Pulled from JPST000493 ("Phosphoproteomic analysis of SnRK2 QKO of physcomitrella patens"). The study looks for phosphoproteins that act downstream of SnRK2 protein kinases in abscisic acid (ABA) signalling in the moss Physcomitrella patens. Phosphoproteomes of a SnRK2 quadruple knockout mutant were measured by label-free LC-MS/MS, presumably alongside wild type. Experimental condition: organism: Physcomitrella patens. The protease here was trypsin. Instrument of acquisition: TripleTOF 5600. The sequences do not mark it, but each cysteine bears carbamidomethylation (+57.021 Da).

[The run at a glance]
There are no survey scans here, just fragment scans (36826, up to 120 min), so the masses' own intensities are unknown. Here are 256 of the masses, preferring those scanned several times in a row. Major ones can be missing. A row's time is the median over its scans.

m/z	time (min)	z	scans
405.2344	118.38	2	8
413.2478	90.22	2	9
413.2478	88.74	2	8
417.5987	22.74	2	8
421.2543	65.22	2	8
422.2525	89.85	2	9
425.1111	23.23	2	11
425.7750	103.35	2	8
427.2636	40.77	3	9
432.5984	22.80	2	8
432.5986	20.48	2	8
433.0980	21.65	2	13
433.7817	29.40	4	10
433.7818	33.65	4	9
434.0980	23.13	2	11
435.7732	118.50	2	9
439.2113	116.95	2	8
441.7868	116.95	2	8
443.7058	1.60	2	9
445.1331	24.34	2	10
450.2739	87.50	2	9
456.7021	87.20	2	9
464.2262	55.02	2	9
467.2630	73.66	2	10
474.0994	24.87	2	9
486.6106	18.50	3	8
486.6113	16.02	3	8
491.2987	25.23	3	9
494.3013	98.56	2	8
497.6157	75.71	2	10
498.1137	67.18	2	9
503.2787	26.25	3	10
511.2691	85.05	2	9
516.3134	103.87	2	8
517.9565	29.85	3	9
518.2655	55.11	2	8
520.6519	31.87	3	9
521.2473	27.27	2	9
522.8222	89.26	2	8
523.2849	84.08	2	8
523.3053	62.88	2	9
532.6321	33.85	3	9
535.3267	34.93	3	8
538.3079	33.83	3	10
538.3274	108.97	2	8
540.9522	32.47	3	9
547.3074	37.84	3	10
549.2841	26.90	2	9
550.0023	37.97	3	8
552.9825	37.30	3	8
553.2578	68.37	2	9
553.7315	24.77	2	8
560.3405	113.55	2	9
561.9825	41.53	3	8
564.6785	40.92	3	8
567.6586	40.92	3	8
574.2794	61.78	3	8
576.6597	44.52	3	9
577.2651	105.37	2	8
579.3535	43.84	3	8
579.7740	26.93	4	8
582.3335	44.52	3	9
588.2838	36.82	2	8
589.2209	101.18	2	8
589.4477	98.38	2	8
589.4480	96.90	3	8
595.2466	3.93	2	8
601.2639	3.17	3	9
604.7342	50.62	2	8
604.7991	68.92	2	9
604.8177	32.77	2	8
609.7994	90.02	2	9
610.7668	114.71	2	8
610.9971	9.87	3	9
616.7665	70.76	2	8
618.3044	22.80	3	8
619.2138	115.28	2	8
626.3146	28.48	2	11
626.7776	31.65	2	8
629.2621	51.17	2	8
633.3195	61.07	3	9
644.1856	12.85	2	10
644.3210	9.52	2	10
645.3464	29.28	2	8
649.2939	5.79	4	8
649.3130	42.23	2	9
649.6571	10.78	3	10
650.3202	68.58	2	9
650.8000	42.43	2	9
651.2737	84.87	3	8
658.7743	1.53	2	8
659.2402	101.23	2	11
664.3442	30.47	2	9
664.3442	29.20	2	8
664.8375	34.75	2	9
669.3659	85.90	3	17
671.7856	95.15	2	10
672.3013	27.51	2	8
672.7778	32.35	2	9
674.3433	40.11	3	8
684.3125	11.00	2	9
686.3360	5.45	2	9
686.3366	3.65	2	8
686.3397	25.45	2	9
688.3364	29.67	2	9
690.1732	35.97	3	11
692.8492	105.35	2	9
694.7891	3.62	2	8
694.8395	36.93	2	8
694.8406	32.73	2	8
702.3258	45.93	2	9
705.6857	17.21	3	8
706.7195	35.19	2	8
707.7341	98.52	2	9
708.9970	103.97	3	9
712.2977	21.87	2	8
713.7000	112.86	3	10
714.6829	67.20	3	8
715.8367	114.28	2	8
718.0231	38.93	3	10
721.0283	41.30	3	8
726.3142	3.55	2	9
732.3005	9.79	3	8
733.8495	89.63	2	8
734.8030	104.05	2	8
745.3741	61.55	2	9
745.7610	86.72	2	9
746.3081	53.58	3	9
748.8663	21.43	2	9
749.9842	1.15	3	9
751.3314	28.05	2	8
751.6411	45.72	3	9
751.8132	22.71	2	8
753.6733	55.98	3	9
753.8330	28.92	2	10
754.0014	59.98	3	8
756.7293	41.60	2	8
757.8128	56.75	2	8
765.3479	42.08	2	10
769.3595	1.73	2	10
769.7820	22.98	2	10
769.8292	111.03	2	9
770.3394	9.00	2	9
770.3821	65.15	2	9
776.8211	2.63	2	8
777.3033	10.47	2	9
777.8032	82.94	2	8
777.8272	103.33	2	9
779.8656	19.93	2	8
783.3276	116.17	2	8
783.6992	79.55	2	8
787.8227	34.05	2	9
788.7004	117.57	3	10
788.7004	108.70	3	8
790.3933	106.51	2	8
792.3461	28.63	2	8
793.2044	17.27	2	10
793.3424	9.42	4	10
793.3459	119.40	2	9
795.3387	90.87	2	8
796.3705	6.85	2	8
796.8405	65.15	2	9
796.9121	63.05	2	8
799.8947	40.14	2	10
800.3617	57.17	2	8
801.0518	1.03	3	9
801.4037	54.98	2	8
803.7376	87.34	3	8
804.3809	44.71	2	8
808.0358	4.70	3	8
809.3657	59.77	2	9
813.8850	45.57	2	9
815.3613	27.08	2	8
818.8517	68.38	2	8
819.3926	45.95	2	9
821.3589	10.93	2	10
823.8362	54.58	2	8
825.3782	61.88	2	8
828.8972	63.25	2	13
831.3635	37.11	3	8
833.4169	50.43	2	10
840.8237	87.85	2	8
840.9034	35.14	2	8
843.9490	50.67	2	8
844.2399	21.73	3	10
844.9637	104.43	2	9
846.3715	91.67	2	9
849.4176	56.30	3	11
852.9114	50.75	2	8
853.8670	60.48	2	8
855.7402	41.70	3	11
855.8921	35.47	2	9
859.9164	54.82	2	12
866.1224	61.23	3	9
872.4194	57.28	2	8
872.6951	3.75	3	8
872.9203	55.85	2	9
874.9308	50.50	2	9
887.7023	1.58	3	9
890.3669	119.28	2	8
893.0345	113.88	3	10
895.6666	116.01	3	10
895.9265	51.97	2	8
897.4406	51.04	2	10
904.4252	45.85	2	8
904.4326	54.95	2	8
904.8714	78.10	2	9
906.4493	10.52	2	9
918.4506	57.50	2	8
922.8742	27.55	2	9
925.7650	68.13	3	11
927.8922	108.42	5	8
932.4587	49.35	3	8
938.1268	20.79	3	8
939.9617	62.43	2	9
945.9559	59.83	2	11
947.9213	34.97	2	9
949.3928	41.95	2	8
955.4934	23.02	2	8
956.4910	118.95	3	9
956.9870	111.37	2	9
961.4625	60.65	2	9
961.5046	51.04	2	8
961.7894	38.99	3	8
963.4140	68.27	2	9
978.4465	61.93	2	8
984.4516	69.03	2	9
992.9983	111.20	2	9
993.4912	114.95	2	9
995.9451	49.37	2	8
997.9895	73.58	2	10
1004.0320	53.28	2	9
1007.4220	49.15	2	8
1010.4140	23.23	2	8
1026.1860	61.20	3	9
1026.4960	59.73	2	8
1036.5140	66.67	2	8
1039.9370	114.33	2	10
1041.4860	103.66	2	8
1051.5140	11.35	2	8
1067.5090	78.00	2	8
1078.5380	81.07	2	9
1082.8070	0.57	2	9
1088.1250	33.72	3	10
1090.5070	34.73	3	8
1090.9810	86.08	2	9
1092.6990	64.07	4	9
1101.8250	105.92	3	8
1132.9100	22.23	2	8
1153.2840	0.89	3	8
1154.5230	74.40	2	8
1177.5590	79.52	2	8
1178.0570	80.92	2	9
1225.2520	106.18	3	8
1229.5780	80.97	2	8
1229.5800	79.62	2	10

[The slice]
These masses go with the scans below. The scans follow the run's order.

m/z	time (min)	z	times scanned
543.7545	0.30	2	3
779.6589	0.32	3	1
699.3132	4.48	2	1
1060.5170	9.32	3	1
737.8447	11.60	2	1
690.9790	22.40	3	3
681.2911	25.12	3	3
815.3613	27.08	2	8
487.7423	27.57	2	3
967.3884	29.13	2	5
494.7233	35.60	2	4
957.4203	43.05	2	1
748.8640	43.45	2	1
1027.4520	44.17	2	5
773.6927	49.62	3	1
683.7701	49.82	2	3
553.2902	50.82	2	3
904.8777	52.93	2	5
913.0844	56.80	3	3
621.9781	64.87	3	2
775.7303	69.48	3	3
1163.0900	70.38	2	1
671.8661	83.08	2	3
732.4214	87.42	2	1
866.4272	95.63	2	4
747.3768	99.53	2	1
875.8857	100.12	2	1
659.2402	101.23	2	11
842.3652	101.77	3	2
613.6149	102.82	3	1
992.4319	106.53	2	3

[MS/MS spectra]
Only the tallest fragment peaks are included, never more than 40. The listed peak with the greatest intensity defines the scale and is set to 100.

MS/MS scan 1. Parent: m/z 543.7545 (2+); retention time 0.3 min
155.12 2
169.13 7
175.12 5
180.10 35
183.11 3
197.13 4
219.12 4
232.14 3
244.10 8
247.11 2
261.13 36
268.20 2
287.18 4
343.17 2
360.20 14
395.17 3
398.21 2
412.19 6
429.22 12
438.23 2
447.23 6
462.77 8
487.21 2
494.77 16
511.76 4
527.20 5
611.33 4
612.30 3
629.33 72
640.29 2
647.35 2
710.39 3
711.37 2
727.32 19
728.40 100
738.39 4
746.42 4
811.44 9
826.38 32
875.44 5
Possible identities:
  LM(ox)VSLS(ph)QGR (good, 95%)
Assignments:
175.12: y1+
197.13: b2-CH4SO+
232.14: y2+
247.11: M(ox)V internal
261.13: b2+
343.17: y3-NH3+
360.20: b3+
429.22: b4-H2O+
438.23: y8-H3PO4++
447.23: b4+
487.21: y8++
494.77: prec-H3PO4++
511.76: prec-CH4SO++
527.20: y4+
629.33: b6-H3PO4+
640.29: y5+
727.32: b6+
728.40: y7-H3PO4+
826.38: y7+
875.44: y8-H3PO4+

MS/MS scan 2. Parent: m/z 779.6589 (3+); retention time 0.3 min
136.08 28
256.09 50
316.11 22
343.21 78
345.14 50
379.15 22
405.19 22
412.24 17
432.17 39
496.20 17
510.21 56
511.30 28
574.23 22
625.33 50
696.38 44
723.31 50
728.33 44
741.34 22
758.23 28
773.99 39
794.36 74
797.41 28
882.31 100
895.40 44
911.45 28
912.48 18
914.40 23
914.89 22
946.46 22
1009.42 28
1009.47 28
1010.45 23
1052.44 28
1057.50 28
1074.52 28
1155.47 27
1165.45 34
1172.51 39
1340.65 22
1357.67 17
Possible identities:
  DTGASSSEM(ox)PSVYNTANVS(ph)PAR (firm, 99%)
Assignments:
136.08: immonium Y
256.09: b3-H2O+
343.21: y3+
345.14: b4+
432.17: b5+
510.21: y4+
511.30: y5-H3PO4+
625.33: y6-H3PO4+
696.38: y7-H3PO4+
728.33: y13++
794.36: y7+
882.31: b9+
895.40: y8+
1052.44: y20-NH3++
1155.47: y10-NH3+
1172.51: y10+
1357.67: y13-H3PO4+

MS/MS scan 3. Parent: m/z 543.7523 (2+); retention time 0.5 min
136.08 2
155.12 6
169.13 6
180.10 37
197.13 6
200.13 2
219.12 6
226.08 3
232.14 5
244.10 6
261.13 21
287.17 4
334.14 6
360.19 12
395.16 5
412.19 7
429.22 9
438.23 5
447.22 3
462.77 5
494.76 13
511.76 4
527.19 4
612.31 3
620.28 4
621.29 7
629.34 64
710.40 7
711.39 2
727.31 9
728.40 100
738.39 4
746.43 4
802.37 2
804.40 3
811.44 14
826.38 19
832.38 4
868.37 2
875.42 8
Same precursor as scan 1 and at about the same time. The peaks in common include that scan's b2+, b3+, b4+, b6+, y2+, y4+ and y7+.
Possible identities:
  LM(ox)VSLS(ph)QGR (fair, 80%)
  LM(ox)VS(ph)LSQGR (speculative, 20%)
Assignments for the leading candidate:
232.14: y2+
261.13: b2+
360.19: b3+
429.22: b4-H2O+
438.23: y8-H3PO4++
447.22: b4+
494.76: prec-H3PO4++
527.19: y4+
629.34: b6-H3PO4+
727.31: b6+
728.40: y7-H3PO4+
826.38: y7+

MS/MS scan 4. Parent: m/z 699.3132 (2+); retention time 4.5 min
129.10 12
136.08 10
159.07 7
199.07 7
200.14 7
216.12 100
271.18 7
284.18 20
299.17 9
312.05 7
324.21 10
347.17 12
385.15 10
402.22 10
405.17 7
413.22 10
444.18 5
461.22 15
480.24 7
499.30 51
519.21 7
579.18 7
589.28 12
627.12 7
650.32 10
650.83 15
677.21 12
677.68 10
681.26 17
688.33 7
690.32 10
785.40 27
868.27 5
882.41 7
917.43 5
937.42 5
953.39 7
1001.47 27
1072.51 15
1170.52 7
Possible identities:
  AGVAFS(ph)PVQNGDR (firm, 99%)
Assignments:
200.14: a3+
271.18: a4+
299.17: b4+
347.17: y3+
444.18: y4-NH3+
461.22: y4+
589.28: y5+
650.32: prec-H3PO4++
688.33: y6+
690.32: prec-H2O++
785.40: y7+
937.42: b9+
1001.47: y9-H3PO4+
1072.51: y10-H3PO4+
1170.52: y10+

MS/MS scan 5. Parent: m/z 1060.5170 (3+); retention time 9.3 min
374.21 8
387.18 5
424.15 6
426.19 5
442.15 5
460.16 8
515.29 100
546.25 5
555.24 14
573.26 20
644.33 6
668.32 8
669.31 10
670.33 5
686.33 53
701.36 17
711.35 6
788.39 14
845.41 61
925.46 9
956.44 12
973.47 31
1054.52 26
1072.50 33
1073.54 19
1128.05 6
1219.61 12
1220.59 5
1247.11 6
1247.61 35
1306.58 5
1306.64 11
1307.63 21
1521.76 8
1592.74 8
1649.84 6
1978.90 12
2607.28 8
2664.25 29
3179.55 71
Possible identities:
  EENSILPAAM(ox)PQ(deam)VFESISFVQGSGEPGSVR (speculative, 30%)
  EENSILPAAM(ox)PQVFESISFVQGSGEPGSVR at M+1 (speculative, 20%)
  EENSILPAAM(ox)PQVFESISFVQ(deam)GSGEPGSVR (speculative, 5%)
Assignments for the leading candidate:
442.15: b4-H2O+
460.16: b4+
515.29: y5+
555.24: b5-H2O+
573.26: b5+
644.33: y6+
668.32: b6-H2O+
669.31: b6-NH3+
686.33: b6+
701.36: y7+
788.39: y8+
845.41: y9+
925.46: b9+
956.44: y10-NH3+
973.47: y10+
1054.52: y20++
1072.50: b10+
1128.05: y21++
1219.61: y12+
1247.61: y24++
1306.64: y13+
2607.28: y25+
3179.55: prec+

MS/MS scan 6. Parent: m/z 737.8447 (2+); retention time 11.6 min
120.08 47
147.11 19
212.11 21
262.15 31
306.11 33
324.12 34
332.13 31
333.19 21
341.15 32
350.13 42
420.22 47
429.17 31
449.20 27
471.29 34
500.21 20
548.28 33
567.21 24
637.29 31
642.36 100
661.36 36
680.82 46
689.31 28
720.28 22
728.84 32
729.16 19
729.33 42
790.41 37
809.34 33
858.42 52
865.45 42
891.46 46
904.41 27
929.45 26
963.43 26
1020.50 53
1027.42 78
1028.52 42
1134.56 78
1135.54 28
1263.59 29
Possible identities:
  NPENETELQSWK (firm, 99%)
Assignments:
324.12: b3-NH3+
333.19: y2+
341.15: b3+
420.22: y3+
548.28: y4+
567.21: b5-NH3+
661.36: y5+
680.82: y11++
728.84: prec-H2O++
729.33: prec-NH3++
790.41: y6+
891.46: y7+
1020.50: y8+
1134.56: y9+
1263.59: y10+

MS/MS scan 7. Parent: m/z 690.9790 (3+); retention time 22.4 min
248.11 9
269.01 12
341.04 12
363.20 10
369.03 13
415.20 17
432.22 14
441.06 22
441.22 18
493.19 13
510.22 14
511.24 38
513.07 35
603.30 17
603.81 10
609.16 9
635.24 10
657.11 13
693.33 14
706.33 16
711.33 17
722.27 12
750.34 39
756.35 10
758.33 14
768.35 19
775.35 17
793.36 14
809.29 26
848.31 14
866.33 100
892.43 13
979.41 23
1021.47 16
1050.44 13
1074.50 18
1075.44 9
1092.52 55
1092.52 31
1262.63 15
Possible identities:
  QHPM(ox)PVSVEAIGSSSSS(ph)FK (fair, 65%)
  QHPM(ox)PVSVEAIGSSS(ph)SSFK (speculative, 15%)
  QHPM(ox)PVSVEAIGSSSS(ph)SFK (speculative, 15%)
Assignments for the leading candidate:
248.11: b2-H2O+
363.20: y3-H3PO4+
441.22: y9-H3PO4++
493.19: b4-NH3+
510.22: b4+
511.24: b9++
603.30: b11++
635.24: y5+
706.33: b6+
711.33: y7-H3PO4+
722.27: y6+
768.35: y8-H3PO4+
775.35: b7-H2O+
793.36: b7+
809.29: y7+
848.31: y8-H2O+
866.33: y8+
892.43: b8+
979.41: y9+
1021.47: b9+
1050.44: y10+
1074.50: b10-H2O+
1092.52: b10+
1262.63: b12+

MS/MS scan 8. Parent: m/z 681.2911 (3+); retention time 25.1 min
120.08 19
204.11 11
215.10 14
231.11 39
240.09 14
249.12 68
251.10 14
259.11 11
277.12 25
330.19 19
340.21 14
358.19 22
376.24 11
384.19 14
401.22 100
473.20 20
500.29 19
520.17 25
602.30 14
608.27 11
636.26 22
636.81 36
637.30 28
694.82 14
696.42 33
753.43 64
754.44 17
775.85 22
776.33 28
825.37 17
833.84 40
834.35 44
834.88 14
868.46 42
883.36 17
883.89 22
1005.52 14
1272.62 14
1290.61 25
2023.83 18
Possible identities:
  EFVDYSS(ph)EHDGPVVPER (good, 85%)
  EFVDY(ph)SSEHDGPVVPER (speculative, 5%)
  EFVDYS(ph)SEHDGPVVPER (speculative, 5%)
Assignments for the leading candidate:
120.08: immonium F
249.12: a2+
251.10: YS internal
259.11: b2-H2O+
277.12: b2+
384.19: y3-NH3+
401.22: y3+
473.20: b4-H2O+
500.29: y4+
602.30: y11-H3PO4++
636.26: b5-H2O+
696.42: y6+
753.43: y7+
776.33: y13++
833.84: y14++
868.46: y8+
883.36: y15++
1005.52: y9+
1290.61: y12-H3PO4+

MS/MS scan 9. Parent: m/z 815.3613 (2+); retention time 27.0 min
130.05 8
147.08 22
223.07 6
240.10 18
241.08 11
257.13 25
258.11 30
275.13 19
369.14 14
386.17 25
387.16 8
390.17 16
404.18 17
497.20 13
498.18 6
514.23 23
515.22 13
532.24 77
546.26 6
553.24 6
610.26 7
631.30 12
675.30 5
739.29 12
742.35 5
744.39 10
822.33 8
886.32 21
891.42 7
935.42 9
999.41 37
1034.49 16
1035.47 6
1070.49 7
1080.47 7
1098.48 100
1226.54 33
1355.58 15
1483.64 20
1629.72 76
Possible identities:
  QY(ph)NIDLATVAGSGPSG (tentative, 55%)
Assignments:
386.17: y5-H2O+
404.18: y5+
514.23: y7-H2O+
532.24: y7+
631.30: y8+
999.41: b8+
1070.49: a9+
1080.47: b9-H2O+
1098.48: b9+
1226.54: b11+
1483.64: y15-H2O+

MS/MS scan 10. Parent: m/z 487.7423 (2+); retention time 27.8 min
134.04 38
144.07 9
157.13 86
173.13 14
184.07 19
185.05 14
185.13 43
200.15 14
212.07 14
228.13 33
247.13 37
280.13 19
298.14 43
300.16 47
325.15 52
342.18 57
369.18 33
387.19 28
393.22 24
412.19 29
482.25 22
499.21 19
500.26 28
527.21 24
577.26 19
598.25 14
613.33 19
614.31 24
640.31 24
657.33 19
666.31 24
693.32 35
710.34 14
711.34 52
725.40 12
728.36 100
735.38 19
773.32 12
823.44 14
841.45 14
Possible identities:
  ALDSLNNLD (firm, 99%)
Assignments:
134.04: y1+
157.13: a2+
185.13: b2+
228.13: LN internal
247.13: y2+
300.16: b3+
369.18: b4-H2O+
387.19: b4+
482.25: b5-H2O+
500.26: b5+
614.31: b6+
657.33: y6-H2O+
710.34: b7-H2O+
711.34: b7-NH3+
728.36: b7+
773.32: y7-NH3+
823.44: b8-H2O+
841.45: b8+

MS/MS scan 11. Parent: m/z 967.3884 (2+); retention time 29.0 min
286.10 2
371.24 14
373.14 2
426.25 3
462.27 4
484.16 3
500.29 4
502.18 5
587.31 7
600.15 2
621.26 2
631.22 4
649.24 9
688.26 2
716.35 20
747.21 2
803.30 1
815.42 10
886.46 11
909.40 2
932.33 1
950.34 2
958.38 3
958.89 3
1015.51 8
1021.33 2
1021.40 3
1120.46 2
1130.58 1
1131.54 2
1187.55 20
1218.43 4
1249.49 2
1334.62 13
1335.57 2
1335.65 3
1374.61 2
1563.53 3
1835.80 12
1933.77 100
Possible identities:
  S(ph)SESEFGDEAVESEPVR (tentative, 40%)
  SS(ph)ESEFGDEAVESEPVR (tentative, 40%)
  SSES(ph)EFGDEAVESEPVR (speculative, 20%)
Assignments for the leading candidate:
286.10: b3-H3PO4+
371.24: y3+
373.14: b4-H3PO4+
500.29: y4+
502.18: b5-H3PO4+
587.31: y5+
600.15: b5+
649.24: b6-H3PO4+
716.35: y6+
747.21: b6+
815.42: y7+
886.46: y8+
950.34: b9-H3PO4+
958.38: prec-H2O++
1015.51: y9+
1187.55: y11+
1218.43: b11+
1249.49: b12-H3PO4+
1334.62: y12+
1563.53: b14+
1933.77: prec+

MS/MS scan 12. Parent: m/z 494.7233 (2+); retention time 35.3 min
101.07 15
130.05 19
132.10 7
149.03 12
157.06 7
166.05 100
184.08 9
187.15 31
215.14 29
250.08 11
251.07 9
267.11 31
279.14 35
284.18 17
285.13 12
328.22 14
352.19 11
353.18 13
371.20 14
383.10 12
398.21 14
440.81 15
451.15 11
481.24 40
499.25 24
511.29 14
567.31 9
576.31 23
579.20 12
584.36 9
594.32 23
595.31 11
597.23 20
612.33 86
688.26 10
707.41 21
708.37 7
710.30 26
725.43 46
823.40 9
Possible identities:
  TLSS(ph)QLIM(ox) (tentative, 50%)
  TLS(ph)SQLIM(ox) (tentative, 45%)
Assignments for the leading candidate:
166.05: y1+
187.15: a2+
215.14: b2+
279.14: y2+
371.20: b4-H3PO4+
383.10: SS(ph)Q internal
499.25: b5-H3PO4+
597.23: b5+
612.33: b6-H3PO4+
710.30: b6+
725.43: b7-H3PO4+
823.40: b7+

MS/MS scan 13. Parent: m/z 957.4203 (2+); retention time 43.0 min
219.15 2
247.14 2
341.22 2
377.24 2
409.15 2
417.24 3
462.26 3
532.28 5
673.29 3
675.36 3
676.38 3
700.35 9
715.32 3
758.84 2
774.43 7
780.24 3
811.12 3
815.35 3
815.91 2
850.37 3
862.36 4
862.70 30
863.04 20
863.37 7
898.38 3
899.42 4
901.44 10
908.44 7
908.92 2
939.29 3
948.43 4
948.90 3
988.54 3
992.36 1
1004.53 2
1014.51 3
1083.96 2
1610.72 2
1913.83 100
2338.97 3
Possible identities:
  LSVDGNM(ox)S(ph)ISNPADLER (good, 85%)
Assignments:
417.24: y3+
532.28: y4+
700.35: y6+
758.84: y14-H3PO4++
901.44: y8+
908.44: prec-H3PO4++
948.43: prec-H2O++
948.90: prec-NH3++
1014.51: y9+
1913.83: prec+

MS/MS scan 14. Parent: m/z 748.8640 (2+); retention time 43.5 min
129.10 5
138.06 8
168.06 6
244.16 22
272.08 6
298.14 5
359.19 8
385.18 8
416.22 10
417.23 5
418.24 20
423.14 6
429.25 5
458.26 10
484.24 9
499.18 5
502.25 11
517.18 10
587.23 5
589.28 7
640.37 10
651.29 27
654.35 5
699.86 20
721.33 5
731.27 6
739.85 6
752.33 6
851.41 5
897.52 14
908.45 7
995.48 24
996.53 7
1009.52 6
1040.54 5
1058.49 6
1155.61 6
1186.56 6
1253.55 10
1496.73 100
Possible identities:
  LSDSVSGLT(ph)VVDPK (good, 90%)
Assignments:
129.10: y1-H2O+
244.16: y2+
298.14: b3-H2O+
359.19: y3+
385.18: b4-H2O+
458.26: y4+
484.24: b5-H2O+
502.25: b5+
589.28: b6+
640.37: y6-H3PO4+
699.86: prec-H3PO4++
721.33: y6-NH3+
739.85: prec-H2O++
851.41: y7+
897.52: y9-H3PO4+
908.45: y8+
995.48: y9+
1040.54: b11-H3PO4+
1155.61: b12-H3PO4+
1253.55: b12+

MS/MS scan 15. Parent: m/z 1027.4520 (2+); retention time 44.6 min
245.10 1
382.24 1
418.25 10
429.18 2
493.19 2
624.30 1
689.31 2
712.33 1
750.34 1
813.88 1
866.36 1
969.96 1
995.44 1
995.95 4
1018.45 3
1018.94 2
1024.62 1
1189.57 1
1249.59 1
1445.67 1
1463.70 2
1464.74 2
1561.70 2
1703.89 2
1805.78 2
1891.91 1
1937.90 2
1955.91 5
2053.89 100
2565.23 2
Possible identities:
  (pyro)-QHPM(ox)PVSVEAIGSSSS(ph)SFK (speculative, 15%)
  (pyro)-QHPM(ox)PVSVEAIGSSSSS(ph)FK (speculative, 15%)
  (pyro)-QHPM(ox)PVSVEAIGSS(ph)SSSFK (speculative, 15%)
  (pyro)-QHPM(ox)PVSVEAIGSSS(ph)SSFK (speculative, 15%)
Assignments for the leading candidate:
493.19: b4+
624.30: y6-H3PO4+
689.31: b6+
1018.45: prec-H2O++
1018.94: prec-NH3++
1561.70: y15+
1805.78: y17+
2053.89: prec+

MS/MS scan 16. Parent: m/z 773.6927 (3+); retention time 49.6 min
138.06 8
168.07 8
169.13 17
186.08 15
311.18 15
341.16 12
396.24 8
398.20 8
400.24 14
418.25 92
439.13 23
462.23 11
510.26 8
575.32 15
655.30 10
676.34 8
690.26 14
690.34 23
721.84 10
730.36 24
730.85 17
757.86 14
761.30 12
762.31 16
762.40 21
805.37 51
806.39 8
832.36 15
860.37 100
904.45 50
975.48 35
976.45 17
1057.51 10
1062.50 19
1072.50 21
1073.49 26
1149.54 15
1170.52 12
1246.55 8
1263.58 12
Possible identities:
  DRS(ph)PPGAVPVNSSAVDDLTGER (firm, 99%)
Assignments:
341.16: b3-H3PO4+
439.13: b3+
462.23: y4+
575.32: y5+
690.26: b6+
690.34: y6+
721.84: y14-NH3++
730.36: y14++
757.86: b15++
761.30: b7+
762.40: b8-H3PO4+
805.37: y7+
860.37: b8+
904.45: y8+
975.48: y9+
1062.50: y10+
1149.54: y11+
1170.52: b11+
1246.55: y12-NH3+
1263.58: y12+

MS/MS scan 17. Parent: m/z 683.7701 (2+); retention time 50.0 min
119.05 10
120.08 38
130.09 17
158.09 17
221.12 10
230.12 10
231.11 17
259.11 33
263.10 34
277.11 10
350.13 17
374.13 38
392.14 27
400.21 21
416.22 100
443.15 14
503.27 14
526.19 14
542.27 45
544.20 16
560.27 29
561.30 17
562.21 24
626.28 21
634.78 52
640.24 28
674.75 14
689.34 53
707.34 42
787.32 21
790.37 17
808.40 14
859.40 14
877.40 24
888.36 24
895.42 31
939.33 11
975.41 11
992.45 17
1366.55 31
Possible identities:
  (ac)-SFDSTFGS(ph)PGSR (good, 90%)
  (ac)-SFDST(ph)FGSPGSR (speculative, 5%)
Assignments for the leading candidate:
120.08: immonium F
158.09: y1-NH3+
259.11: b2-H2O+
263.10: FD internal
277.11: b2+
350.13: FDS internal
374.13: b3-H2O+
392.14: b3+
416.22: y4+
542.27: y6-H3PO4+
562.21: b5-H2O+
634.78: prec-H3PO4++
640.24: y6+
674.75: prec-H2O++
689.34: y7-H3PO4+
787.32: y7+
790.37: y8-H3PO4+
877.40: y9-H3PO4+
888.36: y8+
992.45: y10-H3PO4+

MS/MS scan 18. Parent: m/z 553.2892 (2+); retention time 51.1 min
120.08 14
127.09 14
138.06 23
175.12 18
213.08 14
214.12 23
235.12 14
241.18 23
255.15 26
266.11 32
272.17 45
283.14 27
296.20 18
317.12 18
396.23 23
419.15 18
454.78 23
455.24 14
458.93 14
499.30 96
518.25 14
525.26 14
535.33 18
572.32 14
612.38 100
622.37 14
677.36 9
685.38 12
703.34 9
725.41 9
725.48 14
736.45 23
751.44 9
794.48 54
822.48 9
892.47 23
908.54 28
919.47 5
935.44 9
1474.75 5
Possible identities:
  VNS(ph)ILNLPR (tentative, 45%)
  VNS(ph)LLNLPR (tentative, 45%)
Assignments for the leading candidate:
175.12: y1+
214.12: b2+
255.15: y2-NH3+
272.17: y2+
283.14: b3-H3PO4+
396.23: b4-H3PO4+
454.78: y8-H3PO4++
499.30: y4+
612.38: y5+
725.48: y6+
736.45: b7-H3PO4+
794.48: y7-H3PO4+
892.47: y7+
908.54: y8-H3PO4+

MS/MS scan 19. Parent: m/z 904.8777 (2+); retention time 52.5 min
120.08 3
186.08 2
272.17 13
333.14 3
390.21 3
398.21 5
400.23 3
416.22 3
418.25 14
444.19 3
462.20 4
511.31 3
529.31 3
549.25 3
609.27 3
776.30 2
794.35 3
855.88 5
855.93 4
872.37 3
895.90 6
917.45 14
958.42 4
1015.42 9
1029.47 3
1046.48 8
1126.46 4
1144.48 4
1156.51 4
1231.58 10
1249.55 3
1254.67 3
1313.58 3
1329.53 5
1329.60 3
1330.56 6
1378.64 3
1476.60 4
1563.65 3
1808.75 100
Possible identities:
  SSASFGQEGSFDLGS(ph)PR (good, 95%)
Assignments:
120.08: immonium F
272.17: y2+
333.14: b4+
398.21: y4-H3PO4+
462.20: b5-H2O+
511.31: y5-H3PO4+
609.27: y5+
855.88: prec-H3PO4++
917.45: y9-H3PO4+
958.42: y8+
1015.42: y9+
1046.48: y10-H3PO4+
1126.46: y10-H2O+
1144.48: y10+
1231.58: y12-H3PO4+
1313.58: b13+
1329.53: y12+
1378.64: y13-H3PO4+
1476.60: y13+
1563.65: y14+
1808.75: prec+

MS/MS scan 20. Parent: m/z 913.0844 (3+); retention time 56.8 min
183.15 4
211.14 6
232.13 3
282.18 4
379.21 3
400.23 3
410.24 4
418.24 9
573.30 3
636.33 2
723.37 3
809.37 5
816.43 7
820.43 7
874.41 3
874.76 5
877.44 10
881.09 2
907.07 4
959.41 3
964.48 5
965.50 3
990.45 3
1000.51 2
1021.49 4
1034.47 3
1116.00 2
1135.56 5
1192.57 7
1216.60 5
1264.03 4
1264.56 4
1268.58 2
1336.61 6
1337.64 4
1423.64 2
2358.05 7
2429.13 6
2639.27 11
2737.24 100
Possible identities:
  PLAQYSRPSS(ph)FSGSGGGGSGPSGSLFGR (good, 90%)
  PLAQYSRPS(ph)SFSGSGGGGSGPSGSLFGR (speculative, 5%)
Assignments for the leading candidate:
183.15: a2+
211.14: b2+
232.13: y2+
282.18: b3+
379.21: y3+
410.24: b4+
573.30: b5+
636.33: y6+
723.37: y7+
816.43: b7+
820.43: y8+
877.44: y9+
907.07: prec-H2O+++
959.41: b20++
964.48: y10+
990.45: y22-H3PO4++
1000.51: b9+
1021.49: y11+
1135.56: y13+
1192.57: y14+
1216.60: b11-H3PO4+
1264.03: y26++
1336.61: y16+
1423.64: y17+
2358.05: y25-H3PO4+
2429.13: y26-H3PO4+

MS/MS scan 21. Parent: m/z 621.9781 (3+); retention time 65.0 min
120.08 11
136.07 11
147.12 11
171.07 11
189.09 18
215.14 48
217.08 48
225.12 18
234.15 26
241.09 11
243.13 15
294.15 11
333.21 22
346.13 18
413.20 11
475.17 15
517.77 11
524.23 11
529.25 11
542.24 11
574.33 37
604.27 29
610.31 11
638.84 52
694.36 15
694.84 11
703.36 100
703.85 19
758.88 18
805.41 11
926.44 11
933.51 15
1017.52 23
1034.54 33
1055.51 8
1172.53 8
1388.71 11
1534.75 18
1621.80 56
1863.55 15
Possible identities:
  ELSEEELTSLRDEVSK (firm, 99%)
Assignments:
189.09: TS internal
215.14: a2+
217.08: SE internal
225.12: b2-H2O+
243.13: b2+
333.21: y3+
517.77: y9++
574.33: y10++
638.84: y11++
694.36: y12-H2O++
694.84: y12-NH3++
703.36: y12++
758.88: y13-H2O++
933.51: y8+
1017.52: y9-NH3+
1034.54: y9+
1388.71: y12-NH3+
1534.75: y13+
1621.80: y14+

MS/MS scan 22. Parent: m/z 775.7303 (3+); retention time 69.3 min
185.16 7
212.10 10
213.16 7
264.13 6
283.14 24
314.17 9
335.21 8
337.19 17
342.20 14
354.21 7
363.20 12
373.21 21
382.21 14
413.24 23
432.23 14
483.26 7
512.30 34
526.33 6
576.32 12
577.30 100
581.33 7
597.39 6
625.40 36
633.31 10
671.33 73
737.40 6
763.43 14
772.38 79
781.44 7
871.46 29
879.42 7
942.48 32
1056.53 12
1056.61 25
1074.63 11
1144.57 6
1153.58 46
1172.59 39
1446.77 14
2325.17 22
Possible identities:
  VLEAVLSS(ph)PPVPNAVTPSNPEK (good, 90%)
  VLEAVLS(ph)SPPVPNAVTPSNPEK (speculative, 10%)
Assignments for the leading candidate:
185.16: a2+
212.10: PN internal
213.16: b2+
283.14: PNA internal
314.17: LEA internal
342.20: b3+
373.21: y3+
382.21: VPNA internal
413.24: b4+
512.30: b5+
577.30: y11++
625.40: b6+
671.33: y6+
772.38: y7+
781.44: b8-H3PO4+
871.46: y8+
879.42: b8+
942.48: y9+
1056.53: y10+
1074.63: b11-H3PO4+
1153.58: y11+
1172.59: b11+
1446.77: y14+
2325.17: prec+

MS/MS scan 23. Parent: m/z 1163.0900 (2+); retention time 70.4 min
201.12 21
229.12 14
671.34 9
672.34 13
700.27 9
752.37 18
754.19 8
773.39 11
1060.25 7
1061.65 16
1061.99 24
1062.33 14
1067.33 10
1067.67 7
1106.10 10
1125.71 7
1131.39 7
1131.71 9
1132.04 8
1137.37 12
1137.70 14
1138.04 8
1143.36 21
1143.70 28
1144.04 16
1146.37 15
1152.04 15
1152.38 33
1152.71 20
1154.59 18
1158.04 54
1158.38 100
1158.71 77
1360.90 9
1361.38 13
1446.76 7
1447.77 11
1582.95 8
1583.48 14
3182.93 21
Possible identities:
  VLEAVLSS(ph)PPVPNAVTPSNPEK (tentative, 40%)
  VLEAVLS(ph)SPPVPNAVTPSNPEK (speculative, 15%)
  VLEAVLSSPPVPNAVT(ph)PSNPEK (speculative, 5%)
Assignments for the leading candidate:
671.34: y6+
1154.59: prec-NH3++
1446.76: y14+
1447.77: y14+ M+1

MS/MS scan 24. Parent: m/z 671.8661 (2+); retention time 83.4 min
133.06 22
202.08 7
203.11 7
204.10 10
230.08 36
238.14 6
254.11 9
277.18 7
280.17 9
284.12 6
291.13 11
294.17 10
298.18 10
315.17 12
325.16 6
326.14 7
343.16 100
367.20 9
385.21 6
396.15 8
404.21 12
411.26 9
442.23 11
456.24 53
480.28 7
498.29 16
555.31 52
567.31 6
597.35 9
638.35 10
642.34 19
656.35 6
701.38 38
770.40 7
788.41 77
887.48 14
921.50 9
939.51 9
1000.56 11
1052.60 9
Possible identities:
  NDIIVSPSILSAN (firm, 99%)
Assignments:
133.06: y1+
202.08: a2+
204.10: y2+
230.08: b2+
280.17: PSI-H2O internal
291.13: y3+
298.18: PSI internal
315.17: a3+
325.16: b3-H2O+
326.14: b3-NH3+
343.16: b3+
385.21: SPSI internal
404.21: y4+
411.26: PSIL internal
456.24: b4+
498.29: PSILS internal
555.31: b5+
642.34: b6+
701.38: y7+
770.40: y8-H2O+
788.41: y8+
887.48: y9+
921.50: b9-H2O+
939.51: b9+
1000.56: y10+
1052.60: b10+

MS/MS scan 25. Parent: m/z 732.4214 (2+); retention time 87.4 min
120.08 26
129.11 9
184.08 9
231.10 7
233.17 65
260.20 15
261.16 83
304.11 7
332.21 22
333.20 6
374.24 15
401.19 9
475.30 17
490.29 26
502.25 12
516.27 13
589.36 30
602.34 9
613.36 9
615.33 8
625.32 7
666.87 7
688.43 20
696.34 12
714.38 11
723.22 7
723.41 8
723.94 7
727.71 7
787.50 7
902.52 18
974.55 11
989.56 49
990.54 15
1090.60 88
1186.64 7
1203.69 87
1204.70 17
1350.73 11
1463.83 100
Possible identities:
  IFLTSDVVVTEIK (firm, 99%)
Assignments:
120.08: immonium F
233.17: a2+
260.20: y2+
261.16: b2+
304.11: TSD internal
374.24: b3+
475.30: b4+
490.29: y4+
589.36: y5+
602.34: y11++
666.87: y12-H2O++
688.43: y6+
723.41: prec-H2O++
787.50: y7+
902.52: y8+
974.55: b9+
989.56: y9+
1090.60: y10+
1186.64: b11-H2O+
1203.69: y11+
1350.73: y12+
1463.83: prec+

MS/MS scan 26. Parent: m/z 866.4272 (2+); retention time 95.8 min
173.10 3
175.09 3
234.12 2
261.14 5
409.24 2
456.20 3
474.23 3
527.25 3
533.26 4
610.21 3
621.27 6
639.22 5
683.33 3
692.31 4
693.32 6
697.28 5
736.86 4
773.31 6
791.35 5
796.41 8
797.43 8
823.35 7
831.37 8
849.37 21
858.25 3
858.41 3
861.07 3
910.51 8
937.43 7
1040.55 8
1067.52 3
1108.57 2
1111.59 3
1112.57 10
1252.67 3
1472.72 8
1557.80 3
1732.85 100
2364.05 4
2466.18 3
Possible identities:
  DNKPDLILMASGSELE (good, 90%)
Assignments:
261.14: y2+
621.27: y6+
683.33: b6+
692.31: y7+
796.41: b7+
823.35: y8+
1040.55: b9+
1111.59: b10+

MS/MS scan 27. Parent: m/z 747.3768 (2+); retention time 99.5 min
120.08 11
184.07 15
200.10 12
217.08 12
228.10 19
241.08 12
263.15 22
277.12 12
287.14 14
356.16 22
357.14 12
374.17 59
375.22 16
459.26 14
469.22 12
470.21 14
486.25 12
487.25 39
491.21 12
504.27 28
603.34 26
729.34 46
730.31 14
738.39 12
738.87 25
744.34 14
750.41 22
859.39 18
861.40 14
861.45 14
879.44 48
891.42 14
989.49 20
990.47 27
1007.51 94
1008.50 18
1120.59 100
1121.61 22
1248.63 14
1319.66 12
Possible identities:
  SSAQIQEFVEDLK (firm, 99%)
Assignments:
120.08: immonium F
200.10: AQ internal
228.10: b3-H2O+
356.16: b4-H2O+
357.14: b4-NH3+
374.17: b4+
375.22: y3+
459.26: a5+
486.25: y4-H2O+
487.25: b5+
504.27: y4+
603.34: y5+
738.87: prec-NH3++
750.41: y6+
861.45: y7-H2O+
879.44: y7+
891.42: b8+
989.49: y8-H2O+
990.47: y8-NH3+
1007.51: y8+
1120.59: y9+
1248.63: y10+

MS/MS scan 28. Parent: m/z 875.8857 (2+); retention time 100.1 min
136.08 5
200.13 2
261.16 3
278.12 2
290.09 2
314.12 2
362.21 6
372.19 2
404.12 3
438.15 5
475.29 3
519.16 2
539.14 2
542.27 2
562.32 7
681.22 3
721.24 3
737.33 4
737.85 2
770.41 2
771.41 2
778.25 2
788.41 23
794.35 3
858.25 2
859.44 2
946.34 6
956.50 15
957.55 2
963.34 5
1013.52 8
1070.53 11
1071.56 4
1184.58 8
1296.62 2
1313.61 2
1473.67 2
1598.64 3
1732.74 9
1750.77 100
Possible identities:
  YNCENGGPAPESLTNK (firm, 99%)
Assignments:
136.08: immonium Y
261.16: y2+
278.12: b2+
362.21: y3+
404.12: NCE internal
438.15: b3+
475.29: y4+
562.32: y5+
681.22: b5+
721.24: b6-NH3+
737.33: y14++
770.41: y7-H2O+
778.25: b7-NH3+
788.41: y7+
794.35: y15++
859.44: y8+
946.34: b9-NH3+
956.50: y9+
963.34: b9+
1013.52: y10+
1070.53: y11+
1184.58: y12+
1296.62: y13-NH3+
1313.61: y13+
1473.67: y14+
1750.77: prec+

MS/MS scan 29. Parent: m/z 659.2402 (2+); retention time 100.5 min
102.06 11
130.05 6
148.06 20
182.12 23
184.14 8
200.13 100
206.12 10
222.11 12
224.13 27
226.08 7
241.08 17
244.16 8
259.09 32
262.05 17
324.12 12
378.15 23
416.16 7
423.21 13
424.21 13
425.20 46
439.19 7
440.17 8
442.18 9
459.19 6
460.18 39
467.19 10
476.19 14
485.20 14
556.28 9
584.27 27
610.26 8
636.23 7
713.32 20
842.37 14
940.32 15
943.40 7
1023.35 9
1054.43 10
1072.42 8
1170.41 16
Possible identities:
  SGAAS(ph)EVEETEE (good, 95%)
  S(ph)GAASEVEETEE (speculative, 5%)
Assignments for the leading candidate:
130.05: y1-H2O+
148.06: y1+
259.09: y2-H2O+
378.15: y3+
485.20: b6-H3PO4+
584.27: b7-H3PO4+
610.26: prec-H3PO4++
636.23: y5+
713.32: b8-H3PO4+
842.37: b9-H3PO4+
940.32: b9+
943.40: b10-H3PO4+
1023.35: b10-H2O+
1072.42: b11-H3PO4+
1170.41: b11+

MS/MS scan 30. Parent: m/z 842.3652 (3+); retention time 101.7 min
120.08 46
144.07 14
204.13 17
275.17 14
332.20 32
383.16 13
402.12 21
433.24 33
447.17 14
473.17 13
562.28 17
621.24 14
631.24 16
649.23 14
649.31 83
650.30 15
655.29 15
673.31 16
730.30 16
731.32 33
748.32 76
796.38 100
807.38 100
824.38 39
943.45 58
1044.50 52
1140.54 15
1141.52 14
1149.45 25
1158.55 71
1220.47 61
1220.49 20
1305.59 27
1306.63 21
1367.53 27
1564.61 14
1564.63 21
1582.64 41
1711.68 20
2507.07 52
Possible identities:
  M(ox)PSDTTVGGGDDAFNTFFSETGAGK (firm, 99%)
Assignments:
120.08: immonium F
204.13: y2+
275.17: y3+
332.20: y4+
383.16: b4-CH4SO+
433.24: y5+
562.28: y6+
631.24: b6-H2O+
649.31: y7+
730.30: b7-H2O+
748.32: b7+
796.38: y8+
943.45: y9+
1044.50: y10+
1140.54: y11-H2O+
1141.52: y11-NH3+
1149.45: b12+
1158.55: y11+
1220.47: b13+
1305.59: y12+
1367.53: b14+
1564.61: b16-H2O+
1582.64: b16+
1711.68: b17-H2O+

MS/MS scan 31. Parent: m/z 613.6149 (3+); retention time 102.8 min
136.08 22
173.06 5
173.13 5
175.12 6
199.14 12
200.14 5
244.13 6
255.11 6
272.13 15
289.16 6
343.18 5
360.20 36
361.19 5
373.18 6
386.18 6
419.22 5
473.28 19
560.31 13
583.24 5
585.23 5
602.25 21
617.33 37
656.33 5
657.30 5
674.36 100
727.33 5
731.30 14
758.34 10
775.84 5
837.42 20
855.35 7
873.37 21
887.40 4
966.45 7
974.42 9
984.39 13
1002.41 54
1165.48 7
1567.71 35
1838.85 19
Possible identities:
  DGVNDRTDEYGGSLANR (firm, 99%)
Assignments:
136.08: immonium Y
173.06: b2+
175.12: y1+
244.13: a3+
272.13: b3+
289.16: y2+
343.18: y3-NH3+
360.20: y3+
373.18: DRT internal
386.18: NDR internal
419.22: y8++
473.28: y4+
560.31: y5+
583.24: b10++
617.33: y6+
657.30: b6+
674.36: y7+
727.33: y13++
758.34: b7+
775.84: b15++
837.42: y8+
855.35: b8-H2O+
873.37: b8+
966.45: y9+
974.42: a9+
984.39: b9-H2O+
1002.41: b9+
1165.48: b10+
1567.71: y14+

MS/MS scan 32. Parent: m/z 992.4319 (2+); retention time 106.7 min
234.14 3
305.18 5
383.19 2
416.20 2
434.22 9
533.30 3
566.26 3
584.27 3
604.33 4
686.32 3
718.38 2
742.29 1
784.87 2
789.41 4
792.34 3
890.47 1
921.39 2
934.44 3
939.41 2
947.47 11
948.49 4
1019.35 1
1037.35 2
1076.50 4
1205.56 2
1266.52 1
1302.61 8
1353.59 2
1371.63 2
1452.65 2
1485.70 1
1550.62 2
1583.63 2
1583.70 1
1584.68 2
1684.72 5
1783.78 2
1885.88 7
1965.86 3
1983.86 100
Possible identities:
  EAVTNS(ph)PEEGTANAVEASK (firm, 99%)
Assignments:
234.14: y2+
305.18: y3+
383.19: b4-H2O+
434.22: y4+
533.30: y5+
584.27: b6-H3PO4+
604.33: y6+
686.32: y14-H3PO4++
718.38: y7+
789.41: y8+
792.34: y15++
890.47: y9+
939.41: b9-H3PO4+
947.47: y10+
1076.50: y11+
1205.56: y12+
1302.61: y13+
1353.59: b14-H3PO4+
1371.63: y14-H3PO4+
1452.65: b15-H3PO4+
1485.70: y15-H3PO4+
1550.62: b15+
1583.63: y15+
1684.72: y16+
1783.78: y17+
1983.86: prec+

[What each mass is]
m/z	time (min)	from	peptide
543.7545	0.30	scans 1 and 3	LM(ox)VSLS(ph)QGR
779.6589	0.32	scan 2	DTGASSSEM(ox)PSVYNTANVS(ph)PAR
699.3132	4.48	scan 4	AGVAFS(ph)PVQNGDR
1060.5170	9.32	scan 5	EENSILPAAM(ox)PQ(deam)VFESISFVQGSGEPGSVR (only a guess)
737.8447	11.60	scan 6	NPENETELQSWK
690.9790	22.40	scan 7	QHPM(ox)PVSVEAIGSSSSS(ph)FK (site uncertain)
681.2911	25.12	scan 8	EFVDYSS(ph)EHDGPVVPER (site uncertain)
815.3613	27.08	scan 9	QY(ph)NIDLATVAGSGPSG (uncertain)
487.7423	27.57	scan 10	ALDSLNNLD
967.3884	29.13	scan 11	S(ph)SESEFGDEAVESEPVR (site uncertain)
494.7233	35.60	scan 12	TLSS(ph)QLIM(ox) (site uncertain)
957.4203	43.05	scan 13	LSVDGNM(ox)S(ph)ISNPADLER
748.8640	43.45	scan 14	LSDSVSGLT(ph)VVDPK
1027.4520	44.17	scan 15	(pyro)-QHPM(ox)PVSVEAIGSSSS(ph)SFK (only a guess)
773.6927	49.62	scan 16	DRS(ph)PPGAVPVNSSAVDDLTGER
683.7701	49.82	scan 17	(ac)-SFDSTFGS(ph)PGSR (site uncertain)
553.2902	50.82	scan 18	VNS(ph)ILNLPR (I or L uncertain)
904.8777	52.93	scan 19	SSASFGQEGSFDLGS(ph)PR
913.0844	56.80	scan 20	PLAQYSRPSS(ph)FSGSGGGGSGPSGSLFGR (site uncertain)
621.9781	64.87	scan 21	ELSEEELTSLRDEVSK
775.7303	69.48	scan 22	VLEAVLSS(ph)PPVPNAVTPSNPEK (site uncertain)
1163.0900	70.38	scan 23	VLEAVLSS(ph)PPVPNAVTPSNPEK (only a guess)
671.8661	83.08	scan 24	NDIIVSPSILSAN
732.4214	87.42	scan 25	IFLTSDVVVTEIK
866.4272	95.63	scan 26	DNKPDLILMASGSELE
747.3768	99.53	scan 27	SSAQIQEFVEDLK
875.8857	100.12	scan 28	YNCENGGPAPESLTNK
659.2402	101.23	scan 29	SGAAS(ph)EVEETEE (site uncertain)
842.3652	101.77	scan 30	M(ox)PSDTTVGGGDDAFNTFFSETGAGK
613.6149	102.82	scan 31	DGVNDRTDEYGGSLANR
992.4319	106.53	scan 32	EAVTNS(ph)PEEGTANAVEASK